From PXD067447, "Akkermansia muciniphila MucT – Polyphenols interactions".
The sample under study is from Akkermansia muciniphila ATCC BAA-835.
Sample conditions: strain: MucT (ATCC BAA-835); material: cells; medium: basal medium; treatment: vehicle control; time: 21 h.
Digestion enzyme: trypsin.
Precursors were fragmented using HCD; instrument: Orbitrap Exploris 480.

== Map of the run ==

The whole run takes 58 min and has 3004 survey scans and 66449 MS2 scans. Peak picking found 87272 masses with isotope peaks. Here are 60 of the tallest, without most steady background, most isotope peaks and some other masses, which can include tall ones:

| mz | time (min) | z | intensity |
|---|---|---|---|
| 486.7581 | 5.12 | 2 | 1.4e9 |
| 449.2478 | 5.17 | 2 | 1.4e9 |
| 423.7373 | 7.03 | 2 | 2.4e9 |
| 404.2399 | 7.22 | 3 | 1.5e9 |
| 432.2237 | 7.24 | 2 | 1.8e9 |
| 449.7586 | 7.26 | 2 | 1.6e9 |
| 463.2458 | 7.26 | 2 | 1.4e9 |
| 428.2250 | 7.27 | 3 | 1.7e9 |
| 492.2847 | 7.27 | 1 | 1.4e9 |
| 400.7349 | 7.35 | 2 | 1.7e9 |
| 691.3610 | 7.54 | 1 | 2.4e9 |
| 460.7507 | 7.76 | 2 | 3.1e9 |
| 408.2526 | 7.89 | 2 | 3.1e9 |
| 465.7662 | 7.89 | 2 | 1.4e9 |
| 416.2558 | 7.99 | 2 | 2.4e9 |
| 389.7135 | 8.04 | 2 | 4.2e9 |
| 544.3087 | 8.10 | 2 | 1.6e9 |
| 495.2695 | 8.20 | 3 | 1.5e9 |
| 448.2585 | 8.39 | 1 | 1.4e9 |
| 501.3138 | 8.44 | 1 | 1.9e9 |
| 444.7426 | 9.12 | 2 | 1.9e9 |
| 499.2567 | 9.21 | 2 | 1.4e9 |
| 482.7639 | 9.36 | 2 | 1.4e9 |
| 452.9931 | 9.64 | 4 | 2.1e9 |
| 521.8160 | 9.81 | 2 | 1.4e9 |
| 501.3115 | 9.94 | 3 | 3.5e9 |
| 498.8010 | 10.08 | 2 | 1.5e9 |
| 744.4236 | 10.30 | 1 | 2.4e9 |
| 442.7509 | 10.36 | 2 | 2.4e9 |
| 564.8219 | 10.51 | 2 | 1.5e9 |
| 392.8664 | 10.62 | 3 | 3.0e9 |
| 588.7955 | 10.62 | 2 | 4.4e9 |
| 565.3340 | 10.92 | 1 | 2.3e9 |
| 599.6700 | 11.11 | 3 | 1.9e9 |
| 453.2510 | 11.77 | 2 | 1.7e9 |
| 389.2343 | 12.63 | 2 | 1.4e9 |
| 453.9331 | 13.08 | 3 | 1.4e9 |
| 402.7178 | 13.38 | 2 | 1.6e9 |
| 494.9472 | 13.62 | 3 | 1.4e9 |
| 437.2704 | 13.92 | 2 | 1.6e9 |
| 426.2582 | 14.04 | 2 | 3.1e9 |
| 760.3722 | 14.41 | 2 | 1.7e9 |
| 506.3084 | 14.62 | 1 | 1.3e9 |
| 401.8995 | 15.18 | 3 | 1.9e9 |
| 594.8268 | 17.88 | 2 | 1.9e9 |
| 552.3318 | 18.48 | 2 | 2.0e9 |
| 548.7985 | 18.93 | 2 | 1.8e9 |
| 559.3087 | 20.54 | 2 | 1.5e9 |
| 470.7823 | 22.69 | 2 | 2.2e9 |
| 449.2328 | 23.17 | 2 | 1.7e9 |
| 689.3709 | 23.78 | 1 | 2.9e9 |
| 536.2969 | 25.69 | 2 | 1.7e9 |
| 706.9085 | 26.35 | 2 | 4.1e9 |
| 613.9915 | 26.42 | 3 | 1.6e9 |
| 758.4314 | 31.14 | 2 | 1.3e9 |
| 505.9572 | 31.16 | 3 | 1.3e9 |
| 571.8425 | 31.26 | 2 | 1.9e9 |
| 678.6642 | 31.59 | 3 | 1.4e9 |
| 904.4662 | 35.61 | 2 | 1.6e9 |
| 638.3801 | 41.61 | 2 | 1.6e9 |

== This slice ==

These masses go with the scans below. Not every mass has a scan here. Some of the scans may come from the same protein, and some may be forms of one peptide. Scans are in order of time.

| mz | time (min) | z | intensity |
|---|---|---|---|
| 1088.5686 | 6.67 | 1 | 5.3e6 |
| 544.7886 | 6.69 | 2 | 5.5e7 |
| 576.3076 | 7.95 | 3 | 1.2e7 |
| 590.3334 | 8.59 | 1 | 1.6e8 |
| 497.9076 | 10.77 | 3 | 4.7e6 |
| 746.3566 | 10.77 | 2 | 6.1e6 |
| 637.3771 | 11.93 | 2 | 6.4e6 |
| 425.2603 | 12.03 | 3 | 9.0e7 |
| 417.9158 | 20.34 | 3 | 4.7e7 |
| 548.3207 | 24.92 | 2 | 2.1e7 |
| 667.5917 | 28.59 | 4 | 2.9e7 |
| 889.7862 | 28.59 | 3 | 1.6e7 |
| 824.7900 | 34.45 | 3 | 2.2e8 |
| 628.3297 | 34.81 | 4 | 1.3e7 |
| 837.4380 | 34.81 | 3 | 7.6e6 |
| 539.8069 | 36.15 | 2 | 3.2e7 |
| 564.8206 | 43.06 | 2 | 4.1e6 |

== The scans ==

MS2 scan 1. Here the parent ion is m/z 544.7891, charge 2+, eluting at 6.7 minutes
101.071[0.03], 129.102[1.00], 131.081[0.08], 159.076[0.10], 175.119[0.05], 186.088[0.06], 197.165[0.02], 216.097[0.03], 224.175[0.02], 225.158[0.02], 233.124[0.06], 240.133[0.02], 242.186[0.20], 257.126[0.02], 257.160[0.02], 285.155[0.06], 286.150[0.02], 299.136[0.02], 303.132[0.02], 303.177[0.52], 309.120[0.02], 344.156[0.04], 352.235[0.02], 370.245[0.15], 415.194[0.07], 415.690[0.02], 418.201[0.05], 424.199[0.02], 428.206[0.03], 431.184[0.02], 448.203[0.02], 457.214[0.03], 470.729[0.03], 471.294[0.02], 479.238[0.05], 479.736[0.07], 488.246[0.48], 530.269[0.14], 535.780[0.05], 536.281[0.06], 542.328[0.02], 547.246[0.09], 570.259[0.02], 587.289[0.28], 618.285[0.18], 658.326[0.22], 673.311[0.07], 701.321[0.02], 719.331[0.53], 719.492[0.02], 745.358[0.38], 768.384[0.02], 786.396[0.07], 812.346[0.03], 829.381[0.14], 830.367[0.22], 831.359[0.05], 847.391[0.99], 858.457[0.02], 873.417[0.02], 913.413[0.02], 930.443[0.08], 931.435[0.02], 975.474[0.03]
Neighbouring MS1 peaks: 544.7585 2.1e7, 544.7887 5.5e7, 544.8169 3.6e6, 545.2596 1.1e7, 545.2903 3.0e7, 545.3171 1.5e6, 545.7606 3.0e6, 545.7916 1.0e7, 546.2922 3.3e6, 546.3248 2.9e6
Possible sequences:
1) IKQTAEDQR (99%)
Peaks accounted for: immonium Q at 101.071, y1 at 175.119, b2-H2O at 224.175, b2-NH3 at 225.158, b2 at 242.186, internal-KQ at 257.160, y2-NH3 at 286.150, y2 at 303.177, b3-H2O at 352.235, b3 at 370.245, y7-H2O++ at 415.194, y7-NH3++ at 415.690, y3 at 418.201, y7++ at 424.199, b4 at 471.294, y8-H2O++ at 479.238, y8-NH3++ at 479.736, y8++ at 488.246, p-H2O++ at 535.780, p-NH3++ at 536.281, b5 at 542.328, y4 at 547.246, y5 at 618.285, y6-H2O at 701.321, y6 at 719.331, b7-H2O at 768.384, b7 at 786.396, y7-H2O at 829.381, y7-NH3 at 830.367, y7 at 847.391, y8 at 975.474

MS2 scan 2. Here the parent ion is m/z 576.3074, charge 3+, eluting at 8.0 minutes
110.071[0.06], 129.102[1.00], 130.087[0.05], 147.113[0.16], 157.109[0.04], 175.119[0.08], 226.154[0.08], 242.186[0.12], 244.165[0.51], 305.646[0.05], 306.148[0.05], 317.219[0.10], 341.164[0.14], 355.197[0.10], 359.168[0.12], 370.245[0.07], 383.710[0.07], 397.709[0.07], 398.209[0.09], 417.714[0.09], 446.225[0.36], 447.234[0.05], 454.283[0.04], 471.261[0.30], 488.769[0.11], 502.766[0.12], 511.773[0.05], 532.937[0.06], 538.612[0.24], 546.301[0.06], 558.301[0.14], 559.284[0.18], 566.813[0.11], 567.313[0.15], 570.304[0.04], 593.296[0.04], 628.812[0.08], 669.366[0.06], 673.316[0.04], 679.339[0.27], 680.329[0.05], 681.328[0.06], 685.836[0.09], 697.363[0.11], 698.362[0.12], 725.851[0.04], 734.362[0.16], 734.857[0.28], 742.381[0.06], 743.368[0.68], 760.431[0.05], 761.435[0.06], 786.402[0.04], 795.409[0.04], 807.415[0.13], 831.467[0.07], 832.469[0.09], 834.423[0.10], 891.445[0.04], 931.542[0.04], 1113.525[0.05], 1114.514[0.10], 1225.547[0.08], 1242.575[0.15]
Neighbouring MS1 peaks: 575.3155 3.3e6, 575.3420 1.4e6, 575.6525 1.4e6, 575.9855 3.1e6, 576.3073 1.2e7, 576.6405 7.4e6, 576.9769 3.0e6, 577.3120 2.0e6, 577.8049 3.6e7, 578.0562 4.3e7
Against scan 1, this peptide measures about 638.34 Da heavier. Shared peaks include that scan's b2, b3 and b7. Moved by the same mass, divided by the ion's charge: scan 1's y7++ to 743.368 (y13++ here), y8++ to 807.415 (y14++ here).
Possible sequences:
1) IKQTAEDQRNAVEPK (99%)
Peaks accounted for: y1-H2O at 129.102, y1-NH3 at 130.087, y1 at 147.113, y2-H2O at 226.154, b2 at 242.186, y2 at 244.165, y3-H2O at 355.197, b3 at 370.245, y8++ at 471.261, y14+++ at 538.612, p-H2O+++ at 570.304, y10++ at 593.296, y11++ at 628.812, y12++ at 679.339, y13-H2O++ at 734.362, y13-NH3++ at 734.857, b13++ at 742.381, y13++ at 743.368, b7 at 786.402, y14++ at 807.415
Likely co-fragmented peptide: RPGSEAVHGIK (2+, m/z 575.82): y3 at 317.219, b7 at 697.363, b8 at 834.423, b9 at 891.445

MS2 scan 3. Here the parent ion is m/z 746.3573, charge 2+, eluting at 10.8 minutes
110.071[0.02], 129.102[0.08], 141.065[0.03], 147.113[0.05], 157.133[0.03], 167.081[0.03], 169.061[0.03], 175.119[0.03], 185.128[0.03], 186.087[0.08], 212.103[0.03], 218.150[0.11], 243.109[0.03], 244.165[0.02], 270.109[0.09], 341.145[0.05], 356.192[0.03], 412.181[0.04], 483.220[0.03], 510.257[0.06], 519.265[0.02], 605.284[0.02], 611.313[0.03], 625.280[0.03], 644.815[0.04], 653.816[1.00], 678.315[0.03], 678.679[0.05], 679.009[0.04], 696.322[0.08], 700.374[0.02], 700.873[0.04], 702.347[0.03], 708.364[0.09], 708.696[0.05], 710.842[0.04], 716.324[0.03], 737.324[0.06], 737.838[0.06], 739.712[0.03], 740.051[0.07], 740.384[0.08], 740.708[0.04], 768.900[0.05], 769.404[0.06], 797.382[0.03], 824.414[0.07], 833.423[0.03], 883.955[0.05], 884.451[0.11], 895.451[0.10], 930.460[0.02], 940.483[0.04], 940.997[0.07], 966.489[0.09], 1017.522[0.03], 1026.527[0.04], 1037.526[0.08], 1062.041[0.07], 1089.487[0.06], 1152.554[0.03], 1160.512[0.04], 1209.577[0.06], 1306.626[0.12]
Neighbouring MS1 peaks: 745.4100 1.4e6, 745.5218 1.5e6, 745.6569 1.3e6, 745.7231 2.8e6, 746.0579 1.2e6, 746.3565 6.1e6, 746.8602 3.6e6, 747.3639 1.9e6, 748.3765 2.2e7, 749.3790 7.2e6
Possible sequences:
1) ANPGDAAAKADYEAK (99%)
Peaks accounted for: y1-H2O at 129.102, y1 at 147.113, b2-NH3 at 169.061, b2 at 186.087, internal-NP at 212.103, y2 at 218.150, internal-PGD at 270.109, internal-PGDA at 341.145, internal-PGDAA at 412.181, b11-NH3++ at 483.220, y4 at 510.257, y10++ at 519.265, y5 at 625.280, y13-H2O++ at 644.815, y13++ at 653.816, y6-H2O at 678.315, y6 at 696.322, y14++ at 710.842, p-NH3++ at 737.838, y7 at 824.414, y8 at 895.451, y9 at 966.489, y10 at 1037.526, y11 at 1152.554, y12 at 1209.577, y13 at 1306.626

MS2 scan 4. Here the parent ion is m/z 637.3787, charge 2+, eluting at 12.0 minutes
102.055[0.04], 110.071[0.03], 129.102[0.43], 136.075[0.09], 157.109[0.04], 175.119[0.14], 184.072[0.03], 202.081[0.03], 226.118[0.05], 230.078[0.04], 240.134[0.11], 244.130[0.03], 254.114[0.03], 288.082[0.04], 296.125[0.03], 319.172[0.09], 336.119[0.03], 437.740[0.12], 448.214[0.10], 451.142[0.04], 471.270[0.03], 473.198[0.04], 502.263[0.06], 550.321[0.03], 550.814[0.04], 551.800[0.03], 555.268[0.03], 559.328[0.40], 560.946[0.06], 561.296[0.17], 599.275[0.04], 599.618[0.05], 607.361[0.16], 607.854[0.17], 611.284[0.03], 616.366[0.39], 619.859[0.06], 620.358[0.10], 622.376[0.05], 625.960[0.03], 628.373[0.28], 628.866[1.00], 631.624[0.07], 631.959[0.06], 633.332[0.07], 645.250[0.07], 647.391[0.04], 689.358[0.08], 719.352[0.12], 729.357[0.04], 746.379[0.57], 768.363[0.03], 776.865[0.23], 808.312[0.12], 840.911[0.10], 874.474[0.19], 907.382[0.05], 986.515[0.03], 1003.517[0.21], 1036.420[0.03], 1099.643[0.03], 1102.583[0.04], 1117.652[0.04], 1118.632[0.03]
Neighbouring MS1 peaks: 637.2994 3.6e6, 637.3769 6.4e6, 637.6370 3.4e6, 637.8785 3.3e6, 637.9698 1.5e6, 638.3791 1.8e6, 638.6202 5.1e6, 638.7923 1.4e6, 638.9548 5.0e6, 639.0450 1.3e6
Possible sequences:
1) RLSNRPYVIR (90%)
Peaks accounted for: immonium Y at 136.075, y1-H2O at 157.109, y1 at 175.119, b4 at 471.270, b9++ at 550.321, y9-NH3++ at 550.814, y9++ at 559.328, p-H2O++ at 628.373, p-NH3++ at 628.866, y5 at 647.391, b9 at 1099.643, y9 at 1117.652
Likely co-fragmented peptide: NDKDGDYVEKGQLEGSR (3+, m/z 637.30): b2 at 230.078, y3 at 319.172, y4 at 448.214, b4 at 473.198, b6 at 645.250, y6 at 689.358, y7 at 746.379, b7 at 808.312, y8 at 874.474, b8 at 907.382, y9 at 1003.517, b9 at 1036.420, y10 at 1102.583

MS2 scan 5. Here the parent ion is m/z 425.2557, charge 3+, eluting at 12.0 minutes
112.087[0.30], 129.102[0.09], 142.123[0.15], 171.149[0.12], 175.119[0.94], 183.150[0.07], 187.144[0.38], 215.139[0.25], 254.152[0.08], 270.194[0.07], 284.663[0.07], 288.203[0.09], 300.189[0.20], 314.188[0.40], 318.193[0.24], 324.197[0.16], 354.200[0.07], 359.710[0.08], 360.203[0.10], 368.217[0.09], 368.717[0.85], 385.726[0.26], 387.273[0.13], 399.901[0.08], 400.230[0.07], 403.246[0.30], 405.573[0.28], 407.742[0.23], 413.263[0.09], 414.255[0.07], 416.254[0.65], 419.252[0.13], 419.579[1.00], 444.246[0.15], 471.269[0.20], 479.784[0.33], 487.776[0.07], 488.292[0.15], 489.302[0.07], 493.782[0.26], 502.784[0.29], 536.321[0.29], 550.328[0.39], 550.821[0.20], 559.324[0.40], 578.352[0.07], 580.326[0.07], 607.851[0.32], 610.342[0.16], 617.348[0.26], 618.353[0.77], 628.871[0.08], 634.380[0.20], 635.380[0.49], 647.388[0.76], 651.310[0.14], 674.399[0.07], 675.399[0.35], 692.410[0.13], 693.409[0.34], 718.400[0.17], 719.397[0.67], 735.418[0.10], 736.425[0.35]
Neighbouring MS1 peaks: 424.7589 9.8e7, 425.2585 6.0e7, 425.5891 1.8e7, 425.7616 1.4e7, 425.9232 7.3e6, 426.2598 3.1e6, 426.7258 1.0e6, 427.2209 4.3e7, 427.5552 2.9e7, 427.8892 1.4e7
Same neutral mass as scan 4, in a different charge state and at about the same time. The peaks in common include scan 4's b4, y1, y5 and y9++.
Possible sequences:
1) RLSNRPYVIR (99%)
Peaks accounted for: immonium R-NH3 at 112.087, y1 at 175.119, b2 at 270.194, y2 at 288.203, b5++ at 314.188, y5++ at 324.197, b6-NH3++ at 354.200, y3 at 387.273, p-H2O+++ at 419.252, p-NH3+++ at 419.579, b7++ at 444.246, b4 at 471.269, b8++ at 493.782, y8++ at 502.784, y4 at 550.328, y9-NH3++ at 550.821, y9++ at 559.324, b5-NH3 at 610.342, y5 at 647.388

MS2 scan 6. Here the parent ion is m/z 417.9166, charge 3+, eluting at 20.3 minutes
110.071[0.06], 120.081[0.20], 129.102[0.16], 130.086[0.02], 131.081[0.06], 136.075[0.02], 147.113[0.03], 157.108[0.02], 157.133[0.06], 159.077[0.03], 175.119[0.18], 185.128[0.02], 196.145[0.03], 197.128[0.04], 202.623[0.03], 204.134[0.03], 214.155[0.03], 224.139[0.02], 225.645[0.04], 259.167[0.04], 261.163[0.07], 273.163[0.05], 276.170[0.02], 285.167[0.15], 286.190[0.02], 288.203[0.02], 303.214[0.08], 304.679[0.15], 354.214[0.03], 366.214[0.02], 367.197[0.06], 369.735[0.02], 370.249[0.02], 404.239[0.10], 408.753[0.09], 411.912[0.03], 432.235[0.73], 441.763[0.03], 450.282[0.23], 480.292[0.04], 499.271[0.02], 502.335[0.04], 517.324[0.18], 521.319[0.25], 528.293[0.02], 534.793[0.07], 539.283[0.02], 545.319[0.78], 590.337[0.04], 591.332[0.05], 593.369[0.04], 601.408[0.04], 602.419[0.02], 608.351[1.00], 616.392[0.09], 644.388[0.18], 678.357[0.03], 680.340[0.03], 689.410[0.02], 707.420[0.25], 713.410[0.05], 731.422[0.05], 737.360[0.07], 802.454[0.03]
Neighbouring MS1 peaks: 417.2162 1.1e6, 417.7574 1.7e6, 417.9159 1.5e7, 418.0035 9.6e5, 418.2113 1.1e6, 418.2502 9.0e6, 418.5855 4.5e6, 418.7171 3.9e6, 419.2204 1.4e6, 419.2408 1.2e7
Possible sequences:
1) RQFLVSAFKR (99%)
Peaks accounted for: immonium F at 120.081, internal-SA-CO at 131.081, y1-H2O at 157.108, internal-SA at 159.077, y1 at 175.119, y3++ at 225.645, y4++ at 261.163, b4++ at 273.163, internal-FK at 276.170, b2 at 285.167, y2-NH3 at 286.190, y2 at 303.214, y5++ at 304.679, y6++ at 354.214, b6++ at 366.214, a3 at 404.239, p-H2O+++ at 411.912, b3 at 432.235, y3 at 450.282, a4 at 517.324, y4 at 521.319, b4-NH3 at 528.293, b4 at 545.319, y5-H2O at 590.337, y5 at 608.351, a5 at 616.392, b5 at 644.388, y6-H2O at 689.410, y6 at 707.420, b6-H2O at 713.410, b6 at 731.422, b7 at 802.454

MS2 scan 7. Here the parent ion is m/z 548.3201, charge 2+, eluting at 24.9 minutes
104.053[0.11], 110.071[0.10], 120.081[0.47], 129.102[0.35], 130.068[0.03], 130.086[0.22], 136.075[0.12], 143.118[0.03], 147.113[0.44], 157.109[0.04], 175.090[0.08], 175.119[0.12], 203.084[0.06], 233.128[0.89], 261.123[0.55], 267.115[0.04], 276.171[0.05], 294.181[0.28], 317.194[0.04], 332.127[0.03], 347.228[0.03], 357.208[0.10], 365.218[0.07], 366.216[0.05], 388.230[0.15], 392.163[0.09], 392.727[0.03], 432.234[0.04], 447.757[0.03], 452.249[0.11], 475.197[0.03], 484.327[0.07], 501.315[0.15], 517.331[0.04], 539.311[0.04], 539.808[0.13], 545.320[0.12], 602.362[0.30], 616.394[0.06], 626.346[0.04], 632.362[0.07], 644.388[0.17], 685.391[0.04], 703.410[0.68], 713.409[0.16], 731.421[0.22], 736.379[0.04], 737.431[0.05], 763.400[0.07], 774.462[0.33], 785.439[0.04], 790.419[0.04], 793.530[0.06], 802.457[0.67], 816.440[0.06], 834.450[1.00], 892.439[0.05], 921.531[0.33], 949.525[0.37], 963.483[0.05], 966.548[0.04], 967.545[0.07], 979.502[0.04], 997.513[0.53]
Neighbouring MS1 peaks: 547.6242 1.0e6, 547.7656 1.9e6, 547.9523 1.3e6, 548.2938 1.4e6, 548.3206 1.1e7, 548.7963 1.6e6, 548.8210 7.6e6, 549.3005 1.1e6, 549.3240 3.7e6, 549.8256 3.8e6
Relative to scan 6, this peptide measures about 156.10 Da lighter. Recurring here: that scan's b3, b4, b5, b6, b6++ and b7. Shifted by that mass: scan 6's y2 to 147.113 (y1 here), y3 to 294.181 (y2 here), y4 to 365.218 (y3 here), y5 to 452.249 (y4 here).
Possible sequences:
1) RQFLVSAFK (99%)
Peaks accounted for: immonium F at 120.081, y1-H2O at 129.102, y1-NH3 at 130.086, y1 at 147.113, y2-H2O at 276.171, y2 at 294.181, b6-H2O++ at 357.208, y3 at 365.218, b6++ at 366.216, b7-H2O++ at 392.727, b3 at 432.234, y4 at 452.249, p-H2O++ at 539.311, p-NH3++ at 539.808, b4 at 545.320, a5 at 616.394, b5 at 644.388, b6-H2O at 713.409, b6 at 731.421, a7 at 774.462, b7 at 802.457, a8 at 921.531, b8 at 949.525

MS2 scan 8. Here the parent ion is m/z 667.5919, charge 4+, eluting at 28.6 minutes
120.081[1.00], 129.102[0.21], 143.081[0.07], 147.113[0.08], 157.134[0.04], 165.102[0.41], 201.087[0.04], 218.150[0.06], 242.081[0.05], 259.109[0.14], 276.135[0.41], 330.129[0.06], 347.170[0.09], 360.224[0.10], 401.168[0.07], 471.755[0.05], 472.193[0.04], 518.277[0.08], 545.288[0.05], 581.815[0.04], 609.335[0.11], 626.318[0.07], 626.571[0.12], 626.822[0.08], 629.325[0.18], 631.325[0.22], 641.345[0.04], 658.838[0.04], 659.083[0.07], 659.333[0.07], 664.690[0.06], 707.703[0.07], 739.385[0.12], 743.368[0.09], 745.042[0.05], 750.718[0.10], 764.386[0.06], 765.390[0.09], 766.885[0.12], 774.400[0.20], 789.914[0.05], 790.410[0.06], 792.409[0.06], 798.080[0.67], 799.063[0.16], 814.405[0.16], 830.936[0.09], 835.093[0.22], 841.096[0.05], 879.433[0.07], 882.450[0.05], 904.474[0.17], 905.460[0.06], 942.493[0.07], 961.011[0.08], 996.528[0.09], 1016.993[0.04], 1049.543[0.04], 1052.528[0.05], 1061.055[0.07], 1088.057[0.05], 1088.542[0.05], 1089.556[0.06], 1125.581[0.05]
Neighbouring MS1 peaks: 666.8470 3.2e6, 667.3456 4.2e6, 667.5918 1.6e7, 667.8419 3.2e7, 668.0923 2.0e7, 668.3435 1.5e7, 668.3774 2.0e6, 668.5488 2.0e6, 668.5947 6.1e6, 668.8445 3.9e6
Possible sequences:
1) FQAAEEALFKAEDKFKANPGDAAAK (99%)
Peaks accounted for: immonium F at 120.081, y1-H2O at 129.102, internal-AA at 143.081, y1 at 147.113, internal-AE at 201.087, y2 at 218.150, b2-NH3 at 259.109, b2 at 276.135, internal-AEE at 330.129, b3 at 347.170, y4 at 360.224, internal-AAEE at 401.168, y10++ at 471.755, y11++ at 545.288, y12++ at 609.335, y7 at 629.325, b12-H2O++ at 659.333, y19+++ at 664.690, y20+++ at 707.703, y8 at 743.368, y21+++ at 750.718, y15++ at 766.885, y22+++ at 774.400, y23+++ at 798.080, y9 at 814.405, y16++ at 830.936, y17++ at 904.474, y10 at 942.493, y18++ at 961.011, y19++ at 996.528, y20-NH3++ at 1052.528, y20++ at 1061.055, b20-H2O++ at 1088.057, b20-NH3++ at 1088.542, y21++ at 1125.581

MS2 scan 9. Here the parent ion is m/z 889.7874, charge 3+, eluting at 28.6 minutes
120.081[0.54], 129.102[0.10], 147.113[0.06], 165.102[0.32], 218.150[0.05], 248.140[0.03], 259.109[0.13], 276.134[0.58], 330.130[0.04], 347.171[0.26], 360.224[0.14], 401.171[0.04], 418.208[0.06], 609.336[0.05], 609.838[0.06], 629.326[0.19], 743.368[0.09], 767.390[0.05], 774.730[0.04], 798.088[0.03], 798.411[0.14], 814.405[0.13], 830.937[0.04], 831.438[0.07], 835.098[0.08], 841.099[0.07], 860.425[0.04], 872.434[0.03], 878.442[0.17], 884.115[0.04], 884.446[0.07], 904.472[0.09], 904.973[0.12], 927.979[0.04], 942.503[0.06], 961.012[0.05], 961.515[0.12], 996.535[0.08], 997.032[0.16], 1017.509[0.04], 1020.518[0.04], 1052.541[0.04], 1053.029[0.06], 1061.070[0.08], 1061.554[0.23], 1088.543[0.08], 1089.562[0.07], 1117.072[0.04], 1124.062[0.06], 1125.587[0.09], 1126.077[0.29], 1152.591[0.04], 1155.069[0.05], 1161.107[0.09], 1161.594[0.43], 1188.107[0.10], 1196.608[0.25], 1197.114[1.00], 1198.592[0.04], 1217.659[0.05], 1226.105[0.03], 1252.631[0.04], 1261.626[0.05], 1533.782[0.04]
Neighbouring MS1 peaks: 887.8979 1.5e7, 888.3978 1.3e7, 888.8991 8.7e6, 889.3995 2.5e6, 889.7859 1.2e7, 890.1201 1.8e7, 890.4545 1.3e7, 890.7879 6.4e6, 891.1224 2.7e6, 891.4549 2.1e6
Same neutral mass as scan 8, at another charge and at about the same time. The peaks in common include that scan's y8, y9, y10, y12++, y16++, y17++, y18++ and y19++.
Possible sequences:
1) FQAAEEALFKAEDKFKANPGDAAAK (99%)
Peaks accounted for: immonium F at 120.081, y1-H2O at 129.102, y1 at 147.113, y2 at 218.150, a2 at 248.140, b2-NH3 at 259.109, b2 at 276.134, internal-AEE at 330.130, b3 at 347.171, y4 at 360.224, b4 at 418.208, y12++ at 609.336, y12++ isotope at 609.838, y7 at 629.326, y8 at 743.368, y9 at 814.405, y16++ at 830.937, y16++ isotope at 831.438, p-NH3+++ at 884.115, p-NH3+++ isotope at 884.446, y17++ at 904.472, y17++ isotope at 904.973, y10 at 942.503, y18++ at 961.012, y19++ at 996.535, y19++ isotope at 997.032, y20-NH3++ at 1052.541, b20-NH3++ at 1088.543, y11 at 1089.562, y23-NH3++ at 1188.107, y23++ at 1196.608, y12 at 1217.659

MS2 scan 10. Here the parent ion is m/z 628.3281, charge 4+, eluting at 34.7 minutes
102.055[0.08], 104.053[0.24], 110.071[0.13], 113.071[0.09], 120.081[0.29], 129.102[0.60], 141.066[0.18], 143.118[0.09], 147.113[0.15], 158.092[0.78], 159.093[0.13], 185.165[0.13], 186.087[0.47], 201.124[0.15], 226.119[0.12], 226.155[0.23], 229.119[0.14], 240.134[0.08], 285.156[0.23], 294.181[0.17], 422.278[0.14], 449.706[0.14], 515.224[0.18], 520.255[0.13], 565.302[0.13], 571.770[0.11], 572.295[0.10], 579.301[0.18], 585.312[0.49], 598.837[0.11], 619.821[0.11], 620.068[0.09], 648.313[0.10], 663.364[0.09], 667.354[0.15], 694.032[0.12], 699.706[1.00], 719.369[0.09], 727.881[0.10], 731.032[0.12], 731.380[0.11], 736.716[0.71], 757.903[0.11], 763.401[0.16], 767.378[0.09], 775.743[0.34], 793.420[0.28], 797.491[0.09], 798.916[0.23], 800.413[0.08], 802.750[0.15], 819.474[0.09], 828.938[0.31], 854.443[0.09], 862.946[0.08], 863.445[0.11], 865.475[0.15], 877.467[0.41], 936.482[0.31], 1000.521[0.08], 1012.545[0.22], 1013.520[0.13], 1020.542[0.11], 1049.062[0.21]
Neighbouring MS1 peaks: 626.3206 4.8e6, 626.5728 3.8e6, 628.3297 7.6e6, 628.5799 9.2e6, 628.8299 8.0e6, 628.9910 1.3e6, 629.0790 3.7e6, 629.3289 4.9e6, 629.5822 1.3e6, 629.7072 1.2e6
Possible sequences:
1) NAVEPKFQAAEEALFKAEDKFK (99%)
Peaks accounted for: immonium E at 102.055, immonium F at 120.081, y1-H2O at 129.102, y1 at 147.113, a2 at 158.092, b2 at 186.087, internal-VE-CO at 201.124, internal-PK at 226.155, internal-VE at 229.119, b3 at 285.156, y2 at 294.181, y3 at 422.278, y10++ at 598.837, y11++ at 663.364, y17+++ at 667.354, y18+++ at 699.706, y6-H2O at 719.369, y12++ at 727.881, y13++ at 763.401, y20+++ at 775.743, y14++ at 798.916, y15++ at 862.946, y15++ isotope at 863.445, y7 at 865.475, y16++ at 936.482, y17++ at 1000.521, y8 at 1012.545, y18++ at 1049.062

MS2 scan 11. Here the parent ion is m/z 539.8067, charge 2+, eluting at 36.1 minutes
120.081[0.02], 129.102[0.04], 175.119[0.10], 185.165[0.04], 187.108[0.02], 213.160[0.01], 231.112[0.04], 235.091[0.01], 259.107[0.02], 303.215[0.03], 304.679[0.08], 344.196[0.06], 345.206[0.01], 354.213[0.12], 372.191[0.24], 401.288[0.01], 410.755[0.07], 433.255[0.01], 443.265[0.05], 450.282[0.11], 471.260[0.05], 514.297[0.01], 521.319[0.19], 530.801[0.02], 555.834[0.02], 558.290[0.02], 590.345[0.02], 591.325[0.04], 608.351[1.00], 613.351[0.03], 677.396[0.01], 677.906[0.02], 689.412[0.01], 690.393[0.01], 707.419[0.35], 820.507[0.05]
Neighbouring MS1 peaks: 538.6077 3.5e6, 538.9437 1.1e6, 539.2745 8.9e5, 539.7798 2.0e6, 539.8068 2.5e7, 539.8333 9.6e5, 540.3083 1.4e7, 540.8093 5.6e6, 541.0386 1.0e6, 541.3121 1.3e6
Relative to scan 6, this peptide measures about 173.13 Da lighter. Shared peaks include that scan's y1, y2, y3, y4, y5, y5++, y6 and y6++. Shifted by that mass: scan 6's b3 to 259.107 (b2 here), b4 to 372.191 (b3 here), b5 to 471.260 (b4 here), b6 to 558.290 (b5 here).
Possible sequences:
1) [-17.0265]-QFLVSAFKR (99%)
Peaks accounted for: immonium F at 120.081, y1 at 175.119, internal-LV-CO at 185.165, internal-VS at 187.108, internal-LV at 213.160, a2 at 231.112, b2 at 259.107, y2 at 303.215, y5++ at 304.679, a3 at 344.196, y6-H2O++ at 345.206, y6++ at 354.213, b3 at 372.191, y7++ at 410.755, y3-NH3 at 433.255, a4 at 443.265, y3 at 450.282, b4 at 471.260, y4 at 521.319, p-H2O++ at 530.801, b5 at 558.290, y5-H2O at 590.345, y5-NH3 at 591.325, y5 at 608.351, y6-H2O at 689.412, y6-NH3 at 690.393, y6 at 707.419, y7 at 820.507

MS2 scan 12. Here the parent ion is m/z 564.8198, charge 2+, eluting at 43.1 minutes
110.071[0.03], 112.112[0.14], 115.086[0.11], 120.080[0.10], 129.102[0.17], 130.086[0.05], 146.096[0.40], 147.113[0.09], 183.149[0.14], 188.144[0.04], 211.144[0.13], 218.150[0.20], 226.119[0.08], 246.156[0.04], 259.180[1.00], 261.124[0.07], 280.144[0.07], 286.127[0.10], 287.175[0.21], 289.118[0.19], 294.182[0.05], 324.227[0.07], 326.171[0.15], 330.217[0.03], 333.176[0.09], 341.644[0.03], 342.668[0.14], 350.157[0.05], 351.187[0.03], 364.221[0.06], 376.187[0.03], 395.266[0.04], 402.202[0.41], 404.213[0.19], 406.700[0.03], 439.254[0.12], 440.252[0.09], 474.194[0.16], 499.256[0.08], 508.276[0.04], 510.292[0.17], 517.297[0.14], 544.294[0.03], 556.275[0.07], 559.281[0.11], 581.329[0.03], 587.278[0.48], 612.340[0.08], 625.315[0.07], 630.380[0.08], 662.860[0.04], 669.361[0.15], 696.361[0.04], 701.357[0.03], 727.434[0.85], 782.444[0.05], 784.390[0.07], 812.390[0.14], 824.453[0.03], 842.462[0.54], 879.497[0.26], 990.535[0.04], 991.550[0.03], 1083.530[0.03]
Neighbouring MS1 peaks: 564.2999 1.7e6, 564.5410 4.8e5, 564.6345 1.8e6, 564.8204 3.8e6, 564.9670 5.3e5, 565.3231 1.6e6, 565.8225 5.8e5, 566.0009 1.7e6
Possible sequences:
1) [+26.0157]-LFDPLIADAK (80%)
2) other (20%)
Peaks accounted for: a1 at 112.112, immonium F at 120.080, y1-H2O at 129.102, y1-NH3 at 130.086, y1 at 147.113, internal-PL-CO at 183.149, internal-PL at 211.144, y2 at 218.150, a2 at 259.180, b2 at 287.175, internal-PLI at 324.227, internal-DPL at 326.171, y3 at 333.176, y7++ at 364.221, internal-PLIA at 395.266, b3 at 402.202, y4 at 404.213, internal-DPLI at 439.254, b4 at 499.256, internal-PLIAD at 510.292, y5 at 517.297, internal-PLIADA at 581.329, b5 at 612.340, y6 at 630.380, y7 at 727.434, y8-H2O at 824.453, y8 at 842.462

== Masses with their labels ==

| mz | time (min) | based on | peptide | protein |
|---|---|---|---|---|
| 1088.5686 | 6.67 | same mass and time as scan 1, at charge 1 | IKQTAEDQR | Uncharacterized protein (B2ULS6) |
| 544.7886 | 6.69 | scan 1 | IKQTAEDQR | Uncharacterized protein (B2ULS6) |
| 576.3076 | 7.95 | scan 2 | IKQTAEDQRNAVEPK | Uncharacterized protein (B2ULS6) |
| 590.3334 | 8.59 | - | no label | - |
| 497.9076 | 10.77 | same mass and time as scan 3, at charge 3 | ANPGDAAAKADYEAK | Uncharacterized protein (B2ULS6) |
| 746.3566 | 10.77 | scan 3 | ANPGDAAAKADYEAK | Uncharacterized protein (B2ULS6) |
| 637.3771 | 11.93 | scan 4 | RLSNRPYVIR | Uncharacterized protein (B2ULS6) |
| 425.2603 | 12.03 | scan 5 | RLSNRPYVIR | Uncharacterized protein (B2ULS6) |
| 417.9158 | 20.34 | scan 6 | RQFLVSAFKR | Uncharacterized protein (B2ULS6) |
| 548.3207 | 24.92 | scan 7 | RQFLVSAFK | Uncharacterized protein (B2ULS6) |
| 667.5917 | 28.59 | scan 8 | FQAAEEALFKAEDKFKANPGDAAAK | Uncharacterized protein (B2ULS6) |
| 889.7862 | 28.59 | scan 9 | FQAAEEALFKAEDKFKANPGDAAAK | Uncharacterized protein (B2ULS6) |
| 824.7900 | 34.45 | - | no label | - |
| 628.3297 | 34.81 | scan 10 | NAVEPKFQAAEEALFKAEDKFK | Uncharacterized protein (B2ULS6) |
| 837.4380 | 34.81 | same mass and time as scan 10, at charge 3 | NAVEPKFQAAEEALFKAEDKFK | Uncharacterized protein (B2ULS6) |
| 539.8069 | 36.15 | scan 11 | [-17.0265]-QFLVSAFKR | Uncharacterized protein (B2ULS6) |
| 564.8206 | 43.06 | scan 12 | [+26.0157]-LFDPLIADAK (uncertain) | Uncharacterized protein (B2ULS6), if the peptide is right |

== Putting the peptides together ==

- Scans 1, 2, 3, 4, 5, 6, 7, 8, 9, 10 and 11: 9 peptides of Uncharacterized protein (Amuc_0126, B2ULS6). These scans cover residues 646-664 and 669-714 of its 769 residues. Scan 12 may belong here too.